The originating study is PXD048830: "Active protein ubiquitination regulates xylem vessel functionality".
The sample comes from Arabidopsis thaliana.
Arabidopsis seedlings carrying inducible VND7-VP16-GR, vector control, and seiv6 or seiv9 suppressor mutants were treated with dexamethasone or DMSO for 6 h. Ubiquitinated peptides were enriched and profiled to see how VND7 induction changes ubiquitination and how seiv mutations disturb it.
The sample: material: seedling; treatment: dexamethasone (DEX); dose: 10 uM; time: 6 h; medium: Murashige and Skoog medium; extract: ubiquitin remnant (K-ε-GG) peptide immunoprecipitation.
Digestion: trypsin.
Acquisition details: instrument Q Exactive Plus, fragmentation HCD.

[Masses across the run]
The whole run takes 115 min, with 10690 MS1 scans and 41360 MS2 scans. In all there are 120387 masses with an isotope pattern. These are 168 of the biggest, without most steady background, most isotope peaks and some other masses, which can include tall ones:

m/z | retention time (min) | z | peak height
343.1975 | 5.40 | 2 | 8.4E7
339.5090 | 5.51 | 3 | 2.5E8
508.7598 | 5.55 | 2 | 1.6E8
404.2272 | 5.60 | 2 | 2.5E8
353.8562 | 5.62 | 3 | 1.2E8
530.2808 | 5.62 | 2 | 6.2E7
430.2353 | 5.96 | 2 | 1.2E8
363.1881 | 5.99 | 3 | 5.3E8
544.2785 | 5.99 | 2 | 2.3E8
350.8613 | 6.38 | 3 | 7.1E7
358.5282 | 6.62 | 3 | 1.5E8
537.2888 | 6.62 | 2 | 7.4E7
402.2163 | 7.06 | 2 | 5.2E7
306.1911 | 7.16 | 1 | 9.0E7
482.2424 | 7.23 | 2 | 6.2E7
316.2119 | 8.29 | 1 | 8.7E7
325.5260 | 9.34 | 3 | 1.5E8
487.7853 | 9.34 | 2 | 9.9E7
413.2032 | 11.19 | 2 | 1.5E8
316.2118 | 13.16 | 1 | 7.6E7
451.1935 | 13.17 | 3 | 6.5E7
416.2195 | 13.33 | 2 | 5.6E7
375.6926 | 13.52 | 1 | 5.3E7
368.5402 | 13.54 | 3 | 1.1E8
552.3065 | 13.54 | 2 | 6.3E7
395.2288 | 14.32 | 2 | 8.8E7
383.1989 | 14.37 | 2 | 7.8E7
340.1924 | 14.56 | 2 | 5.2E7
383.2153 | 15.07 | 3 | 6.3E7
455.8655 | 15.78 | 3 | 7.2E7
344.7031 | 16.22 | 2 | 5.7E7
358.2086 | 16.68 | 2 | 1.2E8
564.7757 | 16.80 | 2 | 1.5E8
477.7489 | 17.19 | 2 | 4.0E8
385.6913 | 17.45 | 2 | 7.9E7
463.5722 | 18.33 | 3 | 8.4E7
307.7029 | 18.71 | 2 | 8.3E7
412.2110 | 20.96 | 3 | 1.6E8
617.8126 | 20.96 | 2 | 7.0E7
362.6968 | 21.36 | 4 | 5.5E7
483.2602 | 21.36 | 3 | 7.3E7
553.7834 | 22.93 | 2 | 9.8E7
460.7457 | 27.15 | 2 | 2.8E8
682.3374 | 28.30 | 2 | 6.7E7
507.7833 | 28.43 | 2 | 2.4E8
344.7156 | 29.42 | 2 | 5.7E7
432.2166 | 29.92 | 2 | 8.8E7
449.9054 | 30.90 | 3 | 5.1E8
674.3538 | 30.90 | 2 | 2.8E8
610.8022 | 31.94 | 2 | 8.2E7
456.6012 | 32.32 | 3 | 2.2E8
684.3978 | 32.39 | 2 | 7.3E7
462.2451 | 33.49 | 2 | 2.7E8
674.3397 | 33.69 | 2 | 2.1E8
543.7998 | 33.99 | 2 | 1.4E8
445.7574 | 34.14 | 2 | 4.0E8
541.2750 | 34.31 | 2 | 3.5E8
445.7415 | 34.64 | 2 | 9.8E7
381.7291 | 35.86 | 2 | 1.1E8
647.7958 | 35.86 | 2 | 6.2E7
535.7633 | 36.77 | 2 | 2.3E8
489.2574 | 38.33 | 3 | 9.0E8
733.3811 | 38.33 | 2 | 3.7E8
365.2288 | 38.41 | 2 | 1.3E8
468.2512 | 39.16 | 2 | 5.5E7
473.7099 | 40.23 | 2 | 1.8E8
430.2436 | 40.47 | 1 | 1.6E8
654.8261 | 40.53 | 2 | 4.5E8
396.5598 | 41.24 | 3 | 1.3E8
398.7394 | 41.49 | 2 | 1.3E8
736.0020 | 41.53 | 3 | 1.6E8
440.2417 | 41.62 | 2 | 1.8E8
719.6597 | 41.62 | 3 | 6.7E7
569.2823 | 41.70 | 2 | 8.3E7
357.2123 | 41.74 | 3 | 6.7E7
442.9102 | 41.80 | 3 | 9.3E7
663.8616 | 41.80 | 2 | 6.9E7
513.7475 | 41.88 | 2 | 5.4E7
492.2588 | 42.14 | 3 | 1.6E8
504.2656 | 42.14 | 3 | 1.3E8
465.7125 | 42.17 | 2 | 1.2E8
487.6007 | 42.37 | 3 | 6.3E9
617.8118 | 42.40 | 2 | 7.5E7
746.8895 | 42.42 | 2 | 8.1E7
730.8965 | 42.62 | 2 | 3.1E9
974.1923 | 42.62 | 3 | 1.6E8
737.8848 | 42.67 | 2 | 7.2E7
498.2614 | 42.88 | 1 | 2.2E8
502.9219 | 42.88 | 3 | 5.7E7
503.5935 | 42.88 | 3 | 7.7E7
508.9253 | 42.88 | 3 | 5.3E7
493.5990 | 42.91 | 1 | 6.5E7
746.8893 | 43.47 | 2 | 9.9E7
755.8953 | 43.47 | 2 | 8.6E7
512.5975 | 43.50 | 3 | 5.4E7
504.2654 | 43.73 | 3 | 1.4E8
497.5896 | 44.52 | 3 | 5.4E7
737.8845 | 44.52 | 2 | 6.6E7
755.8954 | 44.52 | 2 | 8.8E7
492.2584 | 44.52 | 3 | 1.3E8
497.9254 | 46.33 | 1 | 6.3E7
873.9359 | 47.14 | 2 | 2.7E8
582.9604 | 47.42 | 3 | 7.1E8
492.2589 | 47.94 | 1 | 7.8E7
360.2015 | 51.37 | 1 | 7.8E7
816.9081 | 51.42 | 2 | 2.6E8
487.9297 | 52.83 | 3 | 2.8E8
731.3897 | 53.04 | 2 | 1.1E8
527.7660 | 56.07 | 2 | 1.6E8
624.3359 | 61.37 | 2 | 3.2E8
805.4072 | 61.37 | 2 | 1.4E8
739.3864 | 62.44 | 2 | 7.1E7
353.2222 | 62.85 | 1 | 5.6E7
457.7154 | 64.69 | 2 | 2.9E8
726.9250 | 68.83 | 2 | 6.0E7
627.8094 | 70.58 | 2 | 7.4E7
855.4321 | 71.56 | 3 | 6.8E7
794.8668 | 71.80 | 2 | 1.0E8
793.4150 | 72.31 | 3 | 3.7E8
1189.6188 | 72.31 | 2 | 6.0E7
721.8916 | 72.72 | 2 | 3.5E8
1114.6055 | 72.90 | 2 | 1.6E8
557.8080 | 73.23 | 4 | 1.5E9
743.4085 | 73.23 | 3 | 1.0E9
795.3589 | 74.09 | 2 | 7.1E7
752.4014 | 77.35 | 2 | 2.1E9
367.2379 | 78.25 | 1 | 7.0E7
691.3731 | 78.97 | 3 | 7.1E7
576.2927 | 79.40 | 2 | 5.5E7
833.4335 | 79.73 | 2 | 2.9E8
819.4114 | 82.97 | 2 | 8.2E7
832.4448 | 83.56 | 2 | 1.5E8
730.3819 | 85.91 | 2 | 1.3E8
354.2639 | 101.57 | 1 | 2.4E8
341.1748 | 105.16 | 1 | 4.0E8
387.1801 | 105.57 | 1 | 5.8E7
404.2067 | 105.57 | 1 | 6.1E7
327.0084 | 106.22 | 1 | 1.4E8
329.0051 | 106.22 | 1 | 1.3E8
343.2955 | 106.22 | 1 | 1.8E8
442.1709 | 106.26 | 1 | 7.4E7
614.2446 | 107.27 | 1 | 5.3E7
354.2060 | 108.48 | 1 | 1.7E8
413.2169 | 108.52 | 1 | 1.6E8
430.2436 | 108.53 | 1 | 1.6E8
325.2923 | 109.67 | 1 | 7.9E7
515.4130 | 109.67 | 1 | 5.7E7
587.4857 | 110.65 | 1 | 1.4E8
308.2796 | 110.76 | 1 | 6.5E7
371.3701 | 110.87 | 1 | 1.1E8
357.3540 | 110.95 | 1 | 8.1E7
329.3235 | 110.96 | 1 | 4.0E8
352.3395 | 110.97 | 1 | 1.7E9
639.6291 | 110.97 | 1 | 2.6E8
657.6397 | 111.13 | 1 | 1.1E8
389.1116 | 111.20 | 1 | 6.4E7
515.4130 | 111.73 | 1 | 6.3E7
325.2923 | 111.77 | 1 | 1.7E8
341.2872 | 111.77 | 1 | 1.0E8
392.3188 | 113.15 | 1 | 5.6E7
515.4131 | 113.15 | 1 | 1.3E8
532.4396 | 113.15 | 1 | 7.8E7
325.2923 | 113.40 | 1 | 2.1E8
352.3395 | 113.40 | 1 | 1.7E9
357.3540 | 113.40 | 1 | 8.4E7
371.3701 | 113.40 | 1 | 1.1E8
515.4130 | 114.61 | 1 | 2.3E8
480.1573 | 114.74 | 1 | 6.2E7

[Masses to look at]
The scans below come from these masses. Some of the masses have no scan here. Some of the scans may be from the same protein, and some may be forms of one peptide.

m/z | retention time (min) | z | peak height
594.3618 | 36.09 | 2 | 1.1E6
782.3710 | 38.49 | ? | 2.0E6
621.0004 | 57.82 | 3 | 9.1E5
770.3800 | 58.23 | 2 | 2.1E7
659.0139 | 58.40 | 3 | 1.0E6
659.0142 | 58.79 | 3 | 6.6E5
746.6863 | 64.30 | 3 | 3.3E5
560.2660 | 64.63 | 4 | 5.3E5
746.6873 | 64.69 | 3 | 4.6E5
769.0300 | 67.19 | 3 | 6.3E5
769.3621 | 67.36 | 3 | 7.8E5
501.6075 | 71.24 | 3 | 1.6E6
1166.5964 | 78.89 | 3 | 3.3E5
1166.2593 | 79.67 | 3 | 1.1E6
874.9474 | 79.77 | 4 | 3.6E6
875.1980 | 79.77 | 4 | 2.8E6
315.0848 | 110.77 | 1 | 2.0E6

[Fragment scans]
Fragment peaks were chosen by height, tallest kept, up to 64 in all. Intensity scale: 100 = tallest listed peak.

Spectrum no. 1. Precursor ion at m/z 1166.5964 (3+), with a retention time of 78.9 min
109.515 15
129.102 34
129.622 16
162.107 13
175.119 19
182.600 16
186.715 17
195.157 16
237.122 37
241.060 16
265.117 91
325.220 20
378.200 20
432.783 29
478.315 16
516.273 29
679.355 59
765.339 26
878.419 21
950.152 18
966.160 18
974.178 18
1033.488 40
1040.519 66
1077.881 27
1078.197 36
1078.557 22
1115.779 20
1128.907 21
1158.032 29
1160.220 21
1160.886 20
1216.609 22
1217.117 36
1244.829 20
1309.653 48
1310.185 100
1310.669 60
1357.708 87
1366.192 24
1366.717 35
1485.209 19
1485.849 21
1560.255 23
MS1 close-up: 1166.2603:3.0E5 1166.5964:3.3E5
Best match: TYISGDQLSVDDVK[+114.0429]VYAAVPVKPSDAFPNASK picked at isotope +2, 90%
Source protein: Elongation factor 1-beta 2 (At5g19510, Q9SCX3)
Assigned peaks: 129.102 [y1-H2O]; 237.122 [a2]; 265.117 [b2]; 325.220 [int PVK]; 378.200 [b3]; 516.273 [y5]; 679.355 [y13++]; 765.339 [b7]; 878.419 [b8]; 1033.488 [y10]; 1077.881 [y30+++]; 1216.609 [y22++]; 1217.117 [y22++ isotope]; 1309.653 [y24++]; 1357.708 [y13]; 1366.192 [y25++]

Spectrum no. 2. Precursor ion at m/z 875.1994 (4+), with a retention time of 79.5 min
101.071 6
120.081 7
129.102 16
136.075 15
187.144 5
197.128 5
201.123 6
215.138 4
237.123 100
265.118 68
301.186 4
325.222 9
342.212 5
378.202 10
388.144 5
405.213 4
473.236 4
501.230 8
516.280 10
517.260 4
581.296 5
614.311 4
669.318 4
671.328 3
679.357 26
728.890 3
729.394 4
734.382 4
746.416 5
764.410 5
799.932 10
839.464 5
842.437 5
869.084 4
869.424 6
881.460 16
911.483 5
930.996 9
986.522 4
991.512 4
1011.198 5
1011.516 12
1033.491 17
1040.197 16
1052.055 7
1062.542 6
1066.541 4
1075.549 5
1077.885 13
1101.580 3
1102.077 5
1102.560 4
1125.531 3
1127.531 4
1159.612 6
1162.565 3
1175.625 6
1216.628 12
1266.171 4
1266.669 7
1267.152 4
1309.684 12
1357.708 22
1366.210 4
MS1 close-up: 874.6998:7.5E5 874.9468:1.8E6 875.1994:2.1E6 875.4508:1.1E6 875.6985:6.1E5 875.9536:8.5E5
Best match: TYISGDQLSVDDVK[+114.0429]VYAAVPVKPSDAFPNASK picked at isotope +2, 98%
Source protein: Elongation factor 1-beta 2 (At5g19510, Q9SCX3)
Assigned peaks: 101.071 [immonium Q]; 120.081 [immonium F]; 129.102 [y1-H2O]; 136.075 [immonium Y]; 197.128 [int VP]; 201.123 [int IS]; 237.123 [a2]; 265.118 [b2]; 325.222 [int PVK]; 342.212 [int VK[+114.0429]]; 378.202 [b3]; 388.144 [int SGDQ]; 405.213 [int VYAA]; 516.280 [y5]; 517.260 [y10++]; 581.296 [y11++]; 679.357 [y13++]; 728.890 [y14++]; 729.394 [y14++ isotope]; 734.382 [y7]; 764.410 [y15++]; 799.932 [y16++]; 881.460 [y17++]; 930.996 [y18++]; 1011.198 [y28+++]; 1033.491 [y10]; 1040.197 [y29+++]; 1052.055 [y19++]; 1077.885 [y30+++]; 1101.580 [y20++]; 1102.077 [y20++ isotope]; 1216.628 [y22++]; 1266.171 [y23++]; 1266.669 [y23++ isotope]; 1309.684 [y24++]; 1357.708 [y13]; 1366.210 [y25++]

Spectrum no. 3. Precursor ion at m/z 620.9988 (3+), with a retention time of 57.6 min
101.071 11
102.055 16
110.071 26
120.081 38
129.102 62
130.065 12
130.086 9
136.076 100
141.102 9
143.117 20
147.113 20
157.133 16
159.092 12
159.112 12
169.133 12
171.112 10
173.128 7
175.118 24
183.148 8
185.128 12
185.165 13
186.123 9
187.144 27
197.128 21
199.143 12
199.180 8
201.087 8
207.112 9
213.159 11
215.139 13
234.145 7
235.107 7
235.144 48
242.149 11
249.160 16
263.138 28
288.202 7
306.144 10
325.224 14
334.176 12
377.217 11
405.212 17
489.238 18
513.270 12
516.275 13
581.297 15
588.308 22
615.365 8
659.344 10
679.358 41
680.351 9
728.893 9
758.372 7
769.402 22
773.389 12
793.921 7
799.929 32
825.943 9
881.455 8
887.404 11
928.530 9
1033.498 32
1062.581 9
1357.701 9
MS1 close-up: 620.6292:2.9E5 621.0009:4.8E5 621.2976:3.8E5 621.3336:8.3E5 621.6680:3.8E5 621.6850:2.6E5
Best match: VYAAVPVKPSDAFPNASK, 99%
Source protein: Elongation factor 1-beta 2 (At5g19510, Q9SCX3)
Assigned peaks: 120.081 [immonium F]; 129.102 [y1-H2O]; 130.086 [y1-NH3]; 136.076 [immonium Y]; 143.117 [int AV-CO]; 147.113 [y1]; 169.133 [int VP-CO]; 171.112 [int AV]; 197.128 [int VP]; 207.112 [int YA-CO]; 234.145 [y2]; 235.107 [int YA]; 235.144 [a2]; 242.149 [int AAV]; 263.138 [b2]; 306.144 [int YAA]; 325.224 [int PVK]; 334.176 [b3]; 377.217 [a4]; 405.212 [b4]; 516.275 [y5]; 581.297 [y11++]; 679.358 [y13++]; 728.893 [y14++]; 799.929 [y16++]; 881.455 [y17++]; 1033.498 [y10]; 1357.701 [y13]

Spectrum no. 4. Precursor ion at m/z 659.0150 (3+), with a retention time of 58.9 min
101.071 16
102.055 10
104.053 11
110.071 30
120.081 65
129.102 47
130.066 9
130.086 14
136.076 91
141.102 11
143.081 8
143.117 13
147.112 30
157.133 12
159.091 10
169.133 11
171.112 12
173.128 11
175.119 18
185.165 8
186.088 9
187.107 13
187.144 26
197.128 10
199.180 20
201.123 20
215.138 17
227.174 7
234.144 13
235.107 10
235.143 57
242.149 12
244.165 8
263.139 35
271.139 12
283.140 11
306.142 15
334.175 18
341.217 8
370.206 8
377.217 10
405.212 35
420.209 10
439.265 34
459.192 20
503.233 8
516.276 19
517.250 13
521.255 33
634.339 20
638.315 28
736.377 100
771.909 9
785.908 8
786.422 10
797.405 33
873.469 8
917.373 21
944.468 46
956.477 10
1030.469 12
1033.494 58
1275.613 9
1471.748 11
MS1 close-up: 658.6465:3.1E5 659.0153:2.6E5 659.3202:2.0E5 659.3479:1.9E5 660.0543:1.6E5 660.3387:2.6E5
Against scan 3, this peptide measures about 114.05 Da heavier. The peaks in common include scan 3's b2, b3, b4, y1, y2, y5 and y10. Moved by the same mass, divided by the ion's charge: scan 3's y11++ to 638.315, y13 to 1471.748, y13++ to 736.377, y14++ to 785.908.
Best match: VYAAVPVK[+114.0429]PSDAFPNASK, 99%
Source protein: Elongation factor 1-beta 2 (At5g19510, Q9SCX3)
Assigned peaks: 120.081 [immonium F]; 129.102 [y1-H2O]; 130.086 [y1-NH3]; 136.076 [immonium Y]; 143.081 [int AA]; 143.117 [int AV-CO]; 147.112 [y1]; 169.133 [int VP-CO]; 171.112 [int AV]; 186.088 [int NA]; 197.128 [int VP]; 234.144 [y2]; 235.107 [int YA]; 235.143 [a2]; 242.149 [int AAV]; 263.139 [b2]; 283.140 [int PNA]; 306.142 [int YAA]; 334.175 [b3]; 377.217 [a4]; 405.212 [b4]; 439.265 [int PVK[+114.0429]]; 516.276 [y5]; 517.250 [y10++]; 638.315 [y11++]; 736.377 [y13++]; 785.908 [y14++]; 1033.494 [y10]; 1471.748 [y13]

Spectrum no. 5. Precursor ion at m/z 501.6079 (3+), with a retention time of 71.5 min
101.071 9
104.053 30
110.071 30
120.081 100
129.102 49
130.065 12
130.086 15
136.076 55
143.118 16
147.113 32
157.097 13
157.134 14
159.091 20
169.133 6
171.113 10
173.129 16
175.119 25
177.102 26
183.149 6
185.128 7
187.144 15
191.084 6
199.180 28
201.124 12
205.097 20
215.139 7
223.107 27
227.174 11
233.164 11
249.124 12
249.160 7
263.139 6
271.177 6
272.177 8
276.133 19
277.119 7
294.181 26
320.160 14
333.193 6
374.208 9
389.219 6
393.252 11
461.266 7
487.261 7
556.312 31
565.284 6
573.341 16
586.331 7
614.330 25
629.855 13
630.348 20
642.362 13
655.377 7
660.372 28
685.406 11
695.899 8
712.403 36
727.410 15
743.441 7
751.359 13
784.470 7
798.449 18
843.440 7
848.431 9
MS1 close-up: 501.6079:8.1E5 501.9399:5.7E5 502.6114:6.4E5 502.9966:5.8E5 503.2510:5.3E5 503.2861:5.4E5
Best match: KPYIASMGVYVFK, 99%
Source protein: Glucose-1-phosphate adenylyltransferase large subunit 1, chloroplastic (ADG2, P55229)
Assigned peaks: 104.053 [immonium M]; 120.081 [immonium F]; 129.102 [y1-H2O]; 130.086 [y1-NH3]; 136.076 [immonium Y]; 147.113 [y1]; 294.181 [y2]; 320.160 [int GVY]; 374.208 [int PYI]; 389.219 [b3]; 393.252 [y3]; 556.312 [y4]; 573.341 [b5]; 642.362 [b6-H2O]; 655.377 [y5]; 660.372 [b6]; 712.403 [y6]; 843.440 [y7]; 848.431 [b8]

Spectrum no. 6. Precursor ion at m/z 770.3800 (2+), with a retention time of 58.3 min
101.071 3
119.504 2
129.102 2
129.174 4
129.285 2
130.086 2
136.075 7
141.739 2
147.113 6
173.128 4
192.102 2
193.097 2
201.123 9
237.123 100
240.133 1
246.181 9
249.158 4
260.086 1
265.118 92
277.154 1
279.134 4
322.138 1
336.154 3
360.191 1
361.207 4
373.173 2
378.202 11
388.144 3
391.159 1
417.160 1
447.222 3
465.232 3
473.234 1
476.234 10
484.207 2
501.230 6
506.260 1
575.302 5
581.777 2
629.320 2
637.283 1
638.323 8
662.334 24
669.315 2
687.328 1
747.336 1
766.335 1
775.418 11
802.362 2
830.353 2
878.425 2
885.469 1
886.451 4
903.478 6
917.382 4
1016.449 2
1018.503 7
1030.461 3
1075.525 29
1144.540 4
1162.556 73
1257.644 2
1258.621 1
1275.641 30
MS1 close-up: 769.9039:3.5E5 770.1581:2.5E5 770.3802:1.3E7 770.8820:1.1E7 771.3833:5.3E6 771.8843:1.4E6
Best match: TYISGDQLSVDDVK, 99%
Source protein: Elongation factor 1-beta 2 (At5g19510, Q9SCX3) (or a close relative)
Assigned peaks: 101.071 [immonium Q]; 129.102 [y1-H2O]; 130.086 [y1-NH3]; 136.075 [immonium Y]; 147.113 [y1]; 173.128 [int IS-CO]; 201.123 [int IS]; 237.123 [a2]; 246.181 [y2]; 249.158 [int YI-CO]; 260.086 [int SGD]; 265.118 [b2]; 277.154 [int YI]; 360.191 [b3-H2O]; 361.207 [y3]; 373.173 [int ISGD]; 378.202 [b3]; 388.144 [int SGDQ]; 417.160 [int SVDD]; 447.222 [b4-H2O]; 465.232 [b4]; 476.234 [y4]; 575.302 [y5]; 581.777 [y11++]; 629.320 [y12-H2O++]; 637.283 [b6]; 638.323 [y12++]; 662.334 [y6]; 747.336 [b7-H2O]; 775.418 [y7]; 878.425 [b8]; 885.469 [y8-H2O]; 886.451 [y8-NH3]; 903.478 [y8]; 1018.503 [y9]; 1075.525 [y10]; 1144.540 [y11-H2O]; 1162.556 [y11]; 1258.621 [y12-NH3]; 1275.641 [y12]

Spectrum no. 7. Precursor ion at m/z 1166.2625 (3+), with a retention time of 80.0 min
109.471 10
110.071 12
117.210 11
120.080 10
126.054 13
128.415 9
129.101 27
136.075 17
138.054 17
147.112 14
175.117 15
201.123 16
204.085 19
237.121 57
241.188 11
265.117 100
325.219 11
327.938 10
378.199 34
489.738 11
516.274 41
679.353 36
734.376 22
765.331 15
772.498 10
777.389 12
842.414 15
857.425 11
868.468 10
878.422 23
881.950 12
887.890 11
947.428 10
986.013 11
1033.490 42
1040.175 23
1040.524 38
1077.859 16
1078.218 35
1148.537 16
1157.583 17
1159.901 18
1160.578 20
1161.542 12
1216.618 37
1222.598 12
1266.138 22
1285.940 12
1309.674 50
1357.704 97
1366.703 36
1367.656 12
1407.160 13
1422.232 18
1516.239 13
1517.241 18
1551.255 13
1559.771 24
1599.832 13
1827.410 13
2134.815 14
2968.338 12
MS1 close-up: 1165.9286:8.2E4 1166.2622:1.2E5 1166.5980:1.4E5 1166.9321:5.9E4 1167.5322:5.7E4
Best match: TYISGDQLSVDDVK[+114.0429]VYAAVPVKPSDAFPNASK picked at isotope +1, 90%
Source protein: Elongation factor 1-beta 2 (At5g19510, Q9SCX3)
Assigned peaks: 120.080 [immonium F]; 129.101 [y1-H2O]; 136.075 [immonium Y]; 147.112 [y1]; 201.123 [int IS]; 237.121 [a2]; 265.117 [b2]; 325.219 [int PVK]; 378.199 [b3]; 516.274 [y5]; 679.353 [y13++]; 734.376 [y7]; 765.331 [b7]; 878.422 [b8]; 947.428 [b9-H2O]; 1033.490 [y10]; 1159.901 [precursor-H2O+++]; 1161.542 [b11-H2O]; 1216.618 [y22++]; 1266.138 [y23++]; 1309.674 [y24++]; 1357.704 [y13]; 1516.239 [y28++]; 1551.255 [y29-NH3++]; 1559.771 [y29++]

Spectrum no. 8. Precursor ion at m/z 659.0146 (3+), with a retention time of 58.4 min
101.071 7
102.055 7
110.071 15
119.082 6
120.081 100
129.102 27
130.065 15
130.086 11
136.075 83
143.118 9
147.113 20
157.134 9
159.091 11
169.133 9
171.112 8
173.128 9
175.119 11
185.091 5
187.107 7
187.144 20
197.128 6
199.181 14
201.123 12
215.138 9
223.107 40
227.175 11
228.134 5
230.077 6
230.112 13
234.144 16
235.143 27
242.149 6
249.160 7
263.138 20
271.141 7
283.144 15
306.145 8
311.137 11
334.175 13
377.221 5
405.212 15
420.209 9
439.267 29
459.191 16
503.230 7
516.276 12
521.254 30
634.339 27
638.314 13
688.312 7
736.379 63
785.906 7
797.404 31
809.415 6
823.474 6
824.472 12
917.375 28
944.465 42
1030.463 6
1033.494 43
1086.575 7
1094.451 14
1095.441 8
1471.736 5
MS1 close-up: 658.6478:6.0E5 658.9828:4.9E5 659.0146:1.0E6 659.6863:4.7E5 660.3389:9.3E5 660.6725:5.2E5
The same precursor as scan 4. The peaks in common include that scan's y1, y2, y5, y10, y11++, y13, y13++ and y14++.
Best match: VYAAVPVK[+114.0429]PSDAFPNASK, 99%
Source protein: Elongation factor 1-beta 2 (At5g19510, Q9SCX3)
Assigned peaks: 120.081 [immonium F]; 129.102 [y1-H2O]; 130.086 [y1-NH3]; 136.075 [immonium Y]; 143.118 [int AV-CO]; 147.113 [y1]; 169.133 [int VP-CO]; 171.112 [int AV]; 185.091 [int PS]; 197.128 [int VP]; 234.144 [y2]; 235.143 [a2]; 242.149 [int AAV]; 263.138 [b2]; 306.145 [int YAA]; 334.175 [b3]; 405.212 [b4]; 439.267 [int PVK[+114.0429]]; 516.276 [y5]; 638.314 [y11++]; 736.379 [y13++]; 785.906 [y14++]; 1033.494 [y10]; 1471.736 [y13]

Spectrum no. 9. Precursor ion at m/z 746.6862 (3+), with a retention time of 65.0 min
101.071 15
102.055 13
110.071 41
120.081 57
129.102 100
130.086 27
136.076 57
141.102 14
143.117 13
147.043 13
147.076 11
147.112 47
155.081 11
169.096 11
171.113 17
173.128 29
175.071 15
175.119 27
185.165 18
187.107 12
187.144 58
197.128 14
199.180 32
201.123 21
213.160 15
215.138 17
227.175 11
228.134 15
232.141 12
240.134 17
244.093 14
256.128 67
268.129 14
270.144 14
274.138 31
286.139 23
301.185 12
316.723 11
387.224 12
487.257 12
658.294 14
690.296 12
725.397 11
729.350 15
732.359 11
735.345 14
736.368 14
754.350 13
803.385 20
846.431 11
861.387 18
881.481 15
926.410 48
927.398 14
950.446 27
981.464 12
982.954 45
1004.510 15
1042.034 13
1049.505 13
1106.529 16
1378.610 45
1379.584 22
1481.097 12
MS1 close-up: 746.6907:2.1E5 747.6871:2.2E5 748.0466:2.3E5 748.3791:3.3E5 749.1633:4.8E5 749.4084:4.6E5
Best match: SSVLMDVKPWDDETDMK[+114.0429]K, 90%
Source protein: Elongation factor 1-beta 2 (At5g19510, Q9SCX3)
Assigned peaks: 102.055 [immonium E]; 129.102 [y1-H2O]; 130.086 [y1-NH3]; 147.076 [a2]; 147.112 [y1]; 175.071 [b2]; 256.128 [b3-H2O]; 274.138 [b3]; 387.224 [b4]; 732.359 [b7]; 736.368 [y5]; 803.385 [y12++]; 926.410 [y14++]; 982.954 [y15++]; 1378.610 [y10]

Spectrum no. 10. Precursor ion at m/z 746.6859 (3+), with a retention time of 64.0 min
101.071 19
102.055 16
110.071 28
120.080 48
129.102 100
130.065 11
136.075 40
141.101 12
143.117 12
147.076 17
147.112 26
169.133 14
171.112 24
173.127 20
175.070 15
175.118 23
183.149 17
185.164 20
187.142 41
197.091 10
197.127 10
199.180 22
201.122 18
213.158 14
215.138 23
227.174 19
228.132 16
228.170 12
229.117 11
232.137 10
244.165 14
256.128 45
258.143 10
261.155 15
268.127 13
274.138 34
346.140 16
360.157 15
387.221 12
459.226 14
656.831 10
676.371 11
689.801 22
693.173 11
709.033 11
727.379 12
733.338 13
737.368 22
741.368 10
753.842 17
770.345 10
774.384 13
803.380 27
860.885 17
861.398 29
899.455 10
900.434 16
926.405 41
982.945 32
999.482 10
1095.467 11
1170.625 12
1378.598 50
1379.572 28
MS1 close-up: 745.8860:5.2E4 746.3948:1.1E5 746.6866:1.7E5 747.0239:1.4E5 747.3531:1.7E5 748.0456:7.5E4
The same precursor as scan 9. The peaks in common include scan 9's b2, b3, b4, y1, y10, y12++, y14++ and y15++.
Best match: SSVLMDVKPWDDETDMK[+114.0429]K, 95%
Source protein: Elongation factor 1-beta 2 (At5g19510, Q9SCX3)
Assigned peaks: 102.055 [immonium E]; 129.102 [y1-H2O]; 147.076 [a2]; 147.112 [y1]; 175.070 [b2]; 256.128 [b3-H2O]; 274.138 [b3]; 346.140 [int MDV]; 360.157 [int LMD]; 387.221 [b4]; 459.226 [int VLMD]; 689.801 [y10++]; 753.842 [y11++]; 803.380 [y12++]; 860.885 [y13++]; 926.405 [y14++]; 982.945 [y15++]; 1095.467 [y8]; 1378.598 [y10]

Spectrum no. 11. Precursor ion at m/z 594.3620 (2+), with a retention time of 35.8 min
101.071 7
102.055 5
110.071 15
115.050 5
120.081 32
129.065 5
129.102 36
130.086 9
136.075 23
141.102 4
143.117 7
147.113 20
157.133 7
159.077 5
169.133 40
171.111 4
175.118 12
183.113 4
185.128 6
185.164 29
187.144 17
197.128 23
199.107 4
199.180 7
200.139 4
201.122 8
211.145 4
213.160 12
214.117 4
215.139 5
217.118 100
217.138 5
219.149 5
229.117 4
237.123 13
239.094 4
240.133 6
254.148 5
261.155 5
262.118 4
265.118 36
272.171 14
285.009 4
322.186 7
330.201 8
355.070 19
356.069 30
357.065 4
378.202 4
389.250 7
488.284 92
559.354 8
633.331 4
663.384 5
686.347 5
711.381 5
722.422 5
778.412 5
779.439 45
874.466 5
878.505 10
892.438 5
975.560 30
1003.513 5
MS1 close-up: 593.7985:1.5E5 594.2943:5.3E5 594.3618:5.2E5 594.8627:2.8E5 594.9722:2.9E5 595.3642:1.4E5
Best match: LVPVGYGIK[+114.0429]K, 99%
Source protein: Elongation factor 1-beta 2 (At5g19510, Q9SCX3) (or a close relative)
Assigned peaks: 129.102 [y1-H2O]; 130.086 [y1-NH3]; 136.075 [immonium Y]; 147.113 [y1]; 185.164 [a2]; 213.160 [b2]; 254.148 [int PVG]; 389.250 [y2]; 488.284 [y8++]; 559.354 [y4]; 722.422 [y5]; 779.439 [y6]; 878.505 [y7]; 975.560 [y8]

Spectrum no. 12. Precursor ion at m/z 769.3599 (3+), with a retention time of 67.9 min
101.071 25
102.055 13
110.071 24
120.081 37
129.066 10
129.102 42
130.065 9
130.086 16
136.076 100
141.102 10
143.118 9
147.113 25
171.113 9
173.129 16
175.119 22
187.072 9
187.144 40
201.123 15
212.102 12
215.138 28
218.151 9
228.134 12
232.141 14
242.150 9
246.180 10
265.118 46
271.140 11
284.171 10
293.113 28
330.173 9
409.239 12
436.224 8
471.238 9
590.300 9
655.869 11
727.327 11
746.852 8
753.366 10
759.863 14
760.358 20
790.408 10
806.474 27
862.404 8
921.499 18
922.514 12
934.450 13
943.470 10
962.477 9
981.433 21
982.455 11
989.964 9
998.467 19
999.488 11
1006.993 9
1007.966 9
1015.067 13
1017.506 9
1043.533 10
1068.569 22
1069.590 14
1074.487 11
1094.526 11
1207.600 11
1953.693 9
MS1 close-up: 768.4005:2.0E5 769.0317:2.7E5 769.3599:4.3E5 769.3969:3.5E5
Best match: YEQGSSDGGNK[+114.0429]FDGLNLYVK picked at isotope +1, 50% / YEQGSSDGGN[+0.9840]K[+114.0429]FDGLNLYVK, 30% / YEQ[+0.9840]GSSDGGNK[+114.0429]FDGLNLYVK, 5%
Source protein: Polyadenylate-binding protein 4 (PAB4, O22173)
Assigned peaks for the first candidate: 101.071 [immonium Q]; 102.055 [immonium E]; 120.081 [immonium F]; 129.102 [y1-H2O]; 130.086 [y1-NH3]; 136.076 [immonium Y]; 147.113 [y1]; 246.180 [y2]; 265.118 [a2]; 293.113 [b2]; 409.239 [y3]; 655.869 [y10++]; 806.474 [y7]; 862.404 [y15-NH3++]; 921.499 [y8]; 934.450 [y17-NH3++]; 998.467 [y18-NH3++]; 1006.993 [y18++]; 1068.569 [y9]

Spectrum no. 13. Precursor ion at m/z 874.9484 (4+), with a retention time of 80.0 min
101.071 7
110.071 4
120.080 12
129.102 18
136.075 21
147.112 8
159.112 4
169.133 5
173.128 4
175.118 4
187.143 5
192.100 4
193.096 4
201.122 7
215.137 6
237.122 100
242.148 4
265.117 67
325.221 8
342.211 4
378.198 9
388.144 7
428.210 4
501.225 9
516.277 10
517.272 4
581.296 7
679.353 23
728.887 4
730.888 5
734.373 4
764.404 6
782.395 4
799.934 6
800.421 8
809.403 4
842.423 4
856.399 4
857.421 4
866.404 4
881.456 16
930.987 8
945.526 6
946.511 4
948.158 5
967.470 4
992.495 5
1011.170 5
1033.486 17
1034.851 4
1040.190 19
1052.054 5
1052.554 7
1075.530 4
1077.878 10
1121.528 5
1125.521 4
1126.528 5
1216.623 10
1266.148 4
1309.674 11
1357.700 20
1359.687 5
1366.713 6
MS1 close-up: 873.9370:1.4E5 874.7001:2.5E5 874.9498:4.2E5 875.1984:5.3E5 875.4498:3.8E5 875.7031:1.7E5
Best match: TYISGDQLSVDDVK[+114.0429]VYAAVPVKPSDAFPNASK picked at isotope +1, 98%
Source protein: Elongation factor 1-beta 2 (At5g19510, Q9SCX3)
Assigned peaks: 101.071 [immonium Q]; 120.080 [immonium F]; 129.102 [y1-H2O]; 136.075 [immonium Y]; 147.112 [y1]; 173.128 [int IS-CO]; 201.122 [int IS]; 237.122 [a2]; 242.148 [int QL]; 265.117 [b2]; 325.221 [int PVK]; 342.211 [int VK[+114.0429]]; 378.198 [b3]; 388.144 [int SGDQ]; 428.210 [int KPSD]; 516.277 [y5]; 581.296 [y11++]; 679.353 [y13++]; 728.887 [y14++]; 734.373 [y7]; 764.404 [y15++]; 799.934 [y16++]; 881.456 [y17++]; 930.987 [y18++]; 1011.170 [y28+++]; 1033.486 [y10]; 1040.190 [y29+++]; 1052.054 [y19++]; 1052.554 [y19++ isotope]; 1077.878 [y30+++]; 1216.623 [y22++]; 1266.148 [y23++]; 1309.674 [y24++]; 1357.700 [y13]

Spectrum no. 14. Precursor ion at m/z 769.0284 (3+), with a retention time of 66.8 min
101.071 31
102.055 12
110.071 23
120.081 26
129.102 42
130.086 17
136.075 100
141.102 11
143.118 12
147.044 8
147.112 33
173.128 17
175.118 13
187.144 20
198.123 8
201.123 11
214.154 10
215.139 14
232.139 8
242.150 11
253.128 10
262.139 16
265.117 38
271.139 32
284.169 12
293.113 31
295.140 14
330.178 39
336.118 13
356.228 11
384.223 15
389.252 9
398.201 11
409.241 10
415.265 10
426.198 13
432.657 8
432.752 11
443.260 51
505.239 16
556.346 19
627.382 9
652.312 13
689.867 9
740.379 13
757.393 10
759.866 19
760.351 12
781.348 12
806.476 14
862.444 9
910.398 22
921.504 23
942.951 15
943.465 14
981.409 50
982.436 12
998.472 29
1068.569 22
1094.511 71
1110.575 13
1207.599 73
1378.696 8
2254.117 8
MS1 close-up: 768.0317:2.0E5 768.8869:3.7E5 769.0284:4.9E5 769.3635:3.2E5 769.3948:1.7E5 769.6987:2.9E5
Best match: YEQGSSDGGNK[+114.0429]FDGLNLYVK, 90%
Source protein: Polyadenylate-binding protein 4 (PAB4, O22173)
Assigned peaks: 101.071 [immonium Q]; 102.055 [immonium E]; 120.081 [immonium F]; 129.102 [y1-H2O]; 130.086 [y1-NH3]; 136.075 [immonium Y]; 147.112 [y1]; 265.117 [a2]; 293.113 [b2]; 409.241 [y3]; 505.239 [int K[+114.0429]FD]; 806.476 [y7]; 921.504 [y8]; 942.951 [y17++]; 998.472 [y18-NH3++]; 1068.569 [y9]

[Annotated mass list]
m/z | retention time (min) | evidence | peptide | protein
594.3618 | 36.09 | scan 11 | LVPVGYGIK[+114.0429]K | At5g19510 (or a close relative)
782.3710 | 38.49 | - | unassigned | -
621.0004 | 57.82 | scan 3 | VYAAVPVKPSDAFPNASK | At5g19510
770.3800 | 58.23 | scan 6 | TYISGDQLSVDDVK | At5g19510 (or a close relative)
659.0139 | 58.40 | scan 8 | VYAAVPVK[+114.0429]PSDAFPNASK | At5g19510
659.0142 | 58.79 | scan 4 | VYAAVPVK[+114.0429]PSDAFPNASK | At5g19510
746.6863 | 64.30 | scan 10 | SSVLMDVKPWDDETDMK[+114.0429]K | At5g19510
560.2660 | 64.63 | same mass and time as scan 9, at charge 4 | SSVLMDVKPWDDETDMK[+114.0429]K | At5g19510
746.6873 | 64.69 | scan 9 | SSVLMDVKPWDDETDMK[+114.0429]K | At5g19510
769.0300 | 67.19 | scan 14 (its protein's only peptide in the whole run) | YEQGSSDGGNK[+114.0429]FDGLNLYVK | PAB4 (rests on one peptide)
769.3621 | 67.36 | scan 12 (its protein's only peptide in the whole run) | YEQGSSDGGNK[+114.0429]FDGLNLYVK picked at isotope +1 (uncertain) | PAB4 (rests on one peptide)
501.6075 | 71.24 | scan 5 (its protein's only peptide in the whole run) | KPYIASMGVYVFK | ADG2 (rests on one peptide)
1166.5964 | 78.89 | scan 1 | TYISGDQLSVDDVK[+114.0429]VYAAVPVKPSDAFPNASK picked at isotope +2 | At5g19510
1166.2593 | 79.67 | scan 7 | TYISGDQLSVDDVK[+114.0429]VYAAVPVKPSDAFPNASK picked at isotope +1 | At5g19510
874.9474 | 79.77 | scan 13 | TYISGDQLSVDDVK[+114.0429]VYAAVPVKPSDAFPNASK picked at isotope +1 | At5g19510
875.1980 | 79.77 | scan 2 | TYISGDQLSVDDVK[+114.0429]VYAAVPVKPSDAFPNASK picked at isotope +2 | At5g19510
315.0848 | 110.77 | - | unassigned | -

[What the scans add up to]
- Scans 1, 2, 3, 4, 6, 7, 8, 9, 10, 11 and 13: 5 peptides of Elongation factor 1-beta 2 (At5g19510, Q9SCX3). These scans cover residues 25-56, 136-153 and 173-182 of its 224 residues. 2 of the peptides could also come from a close relative.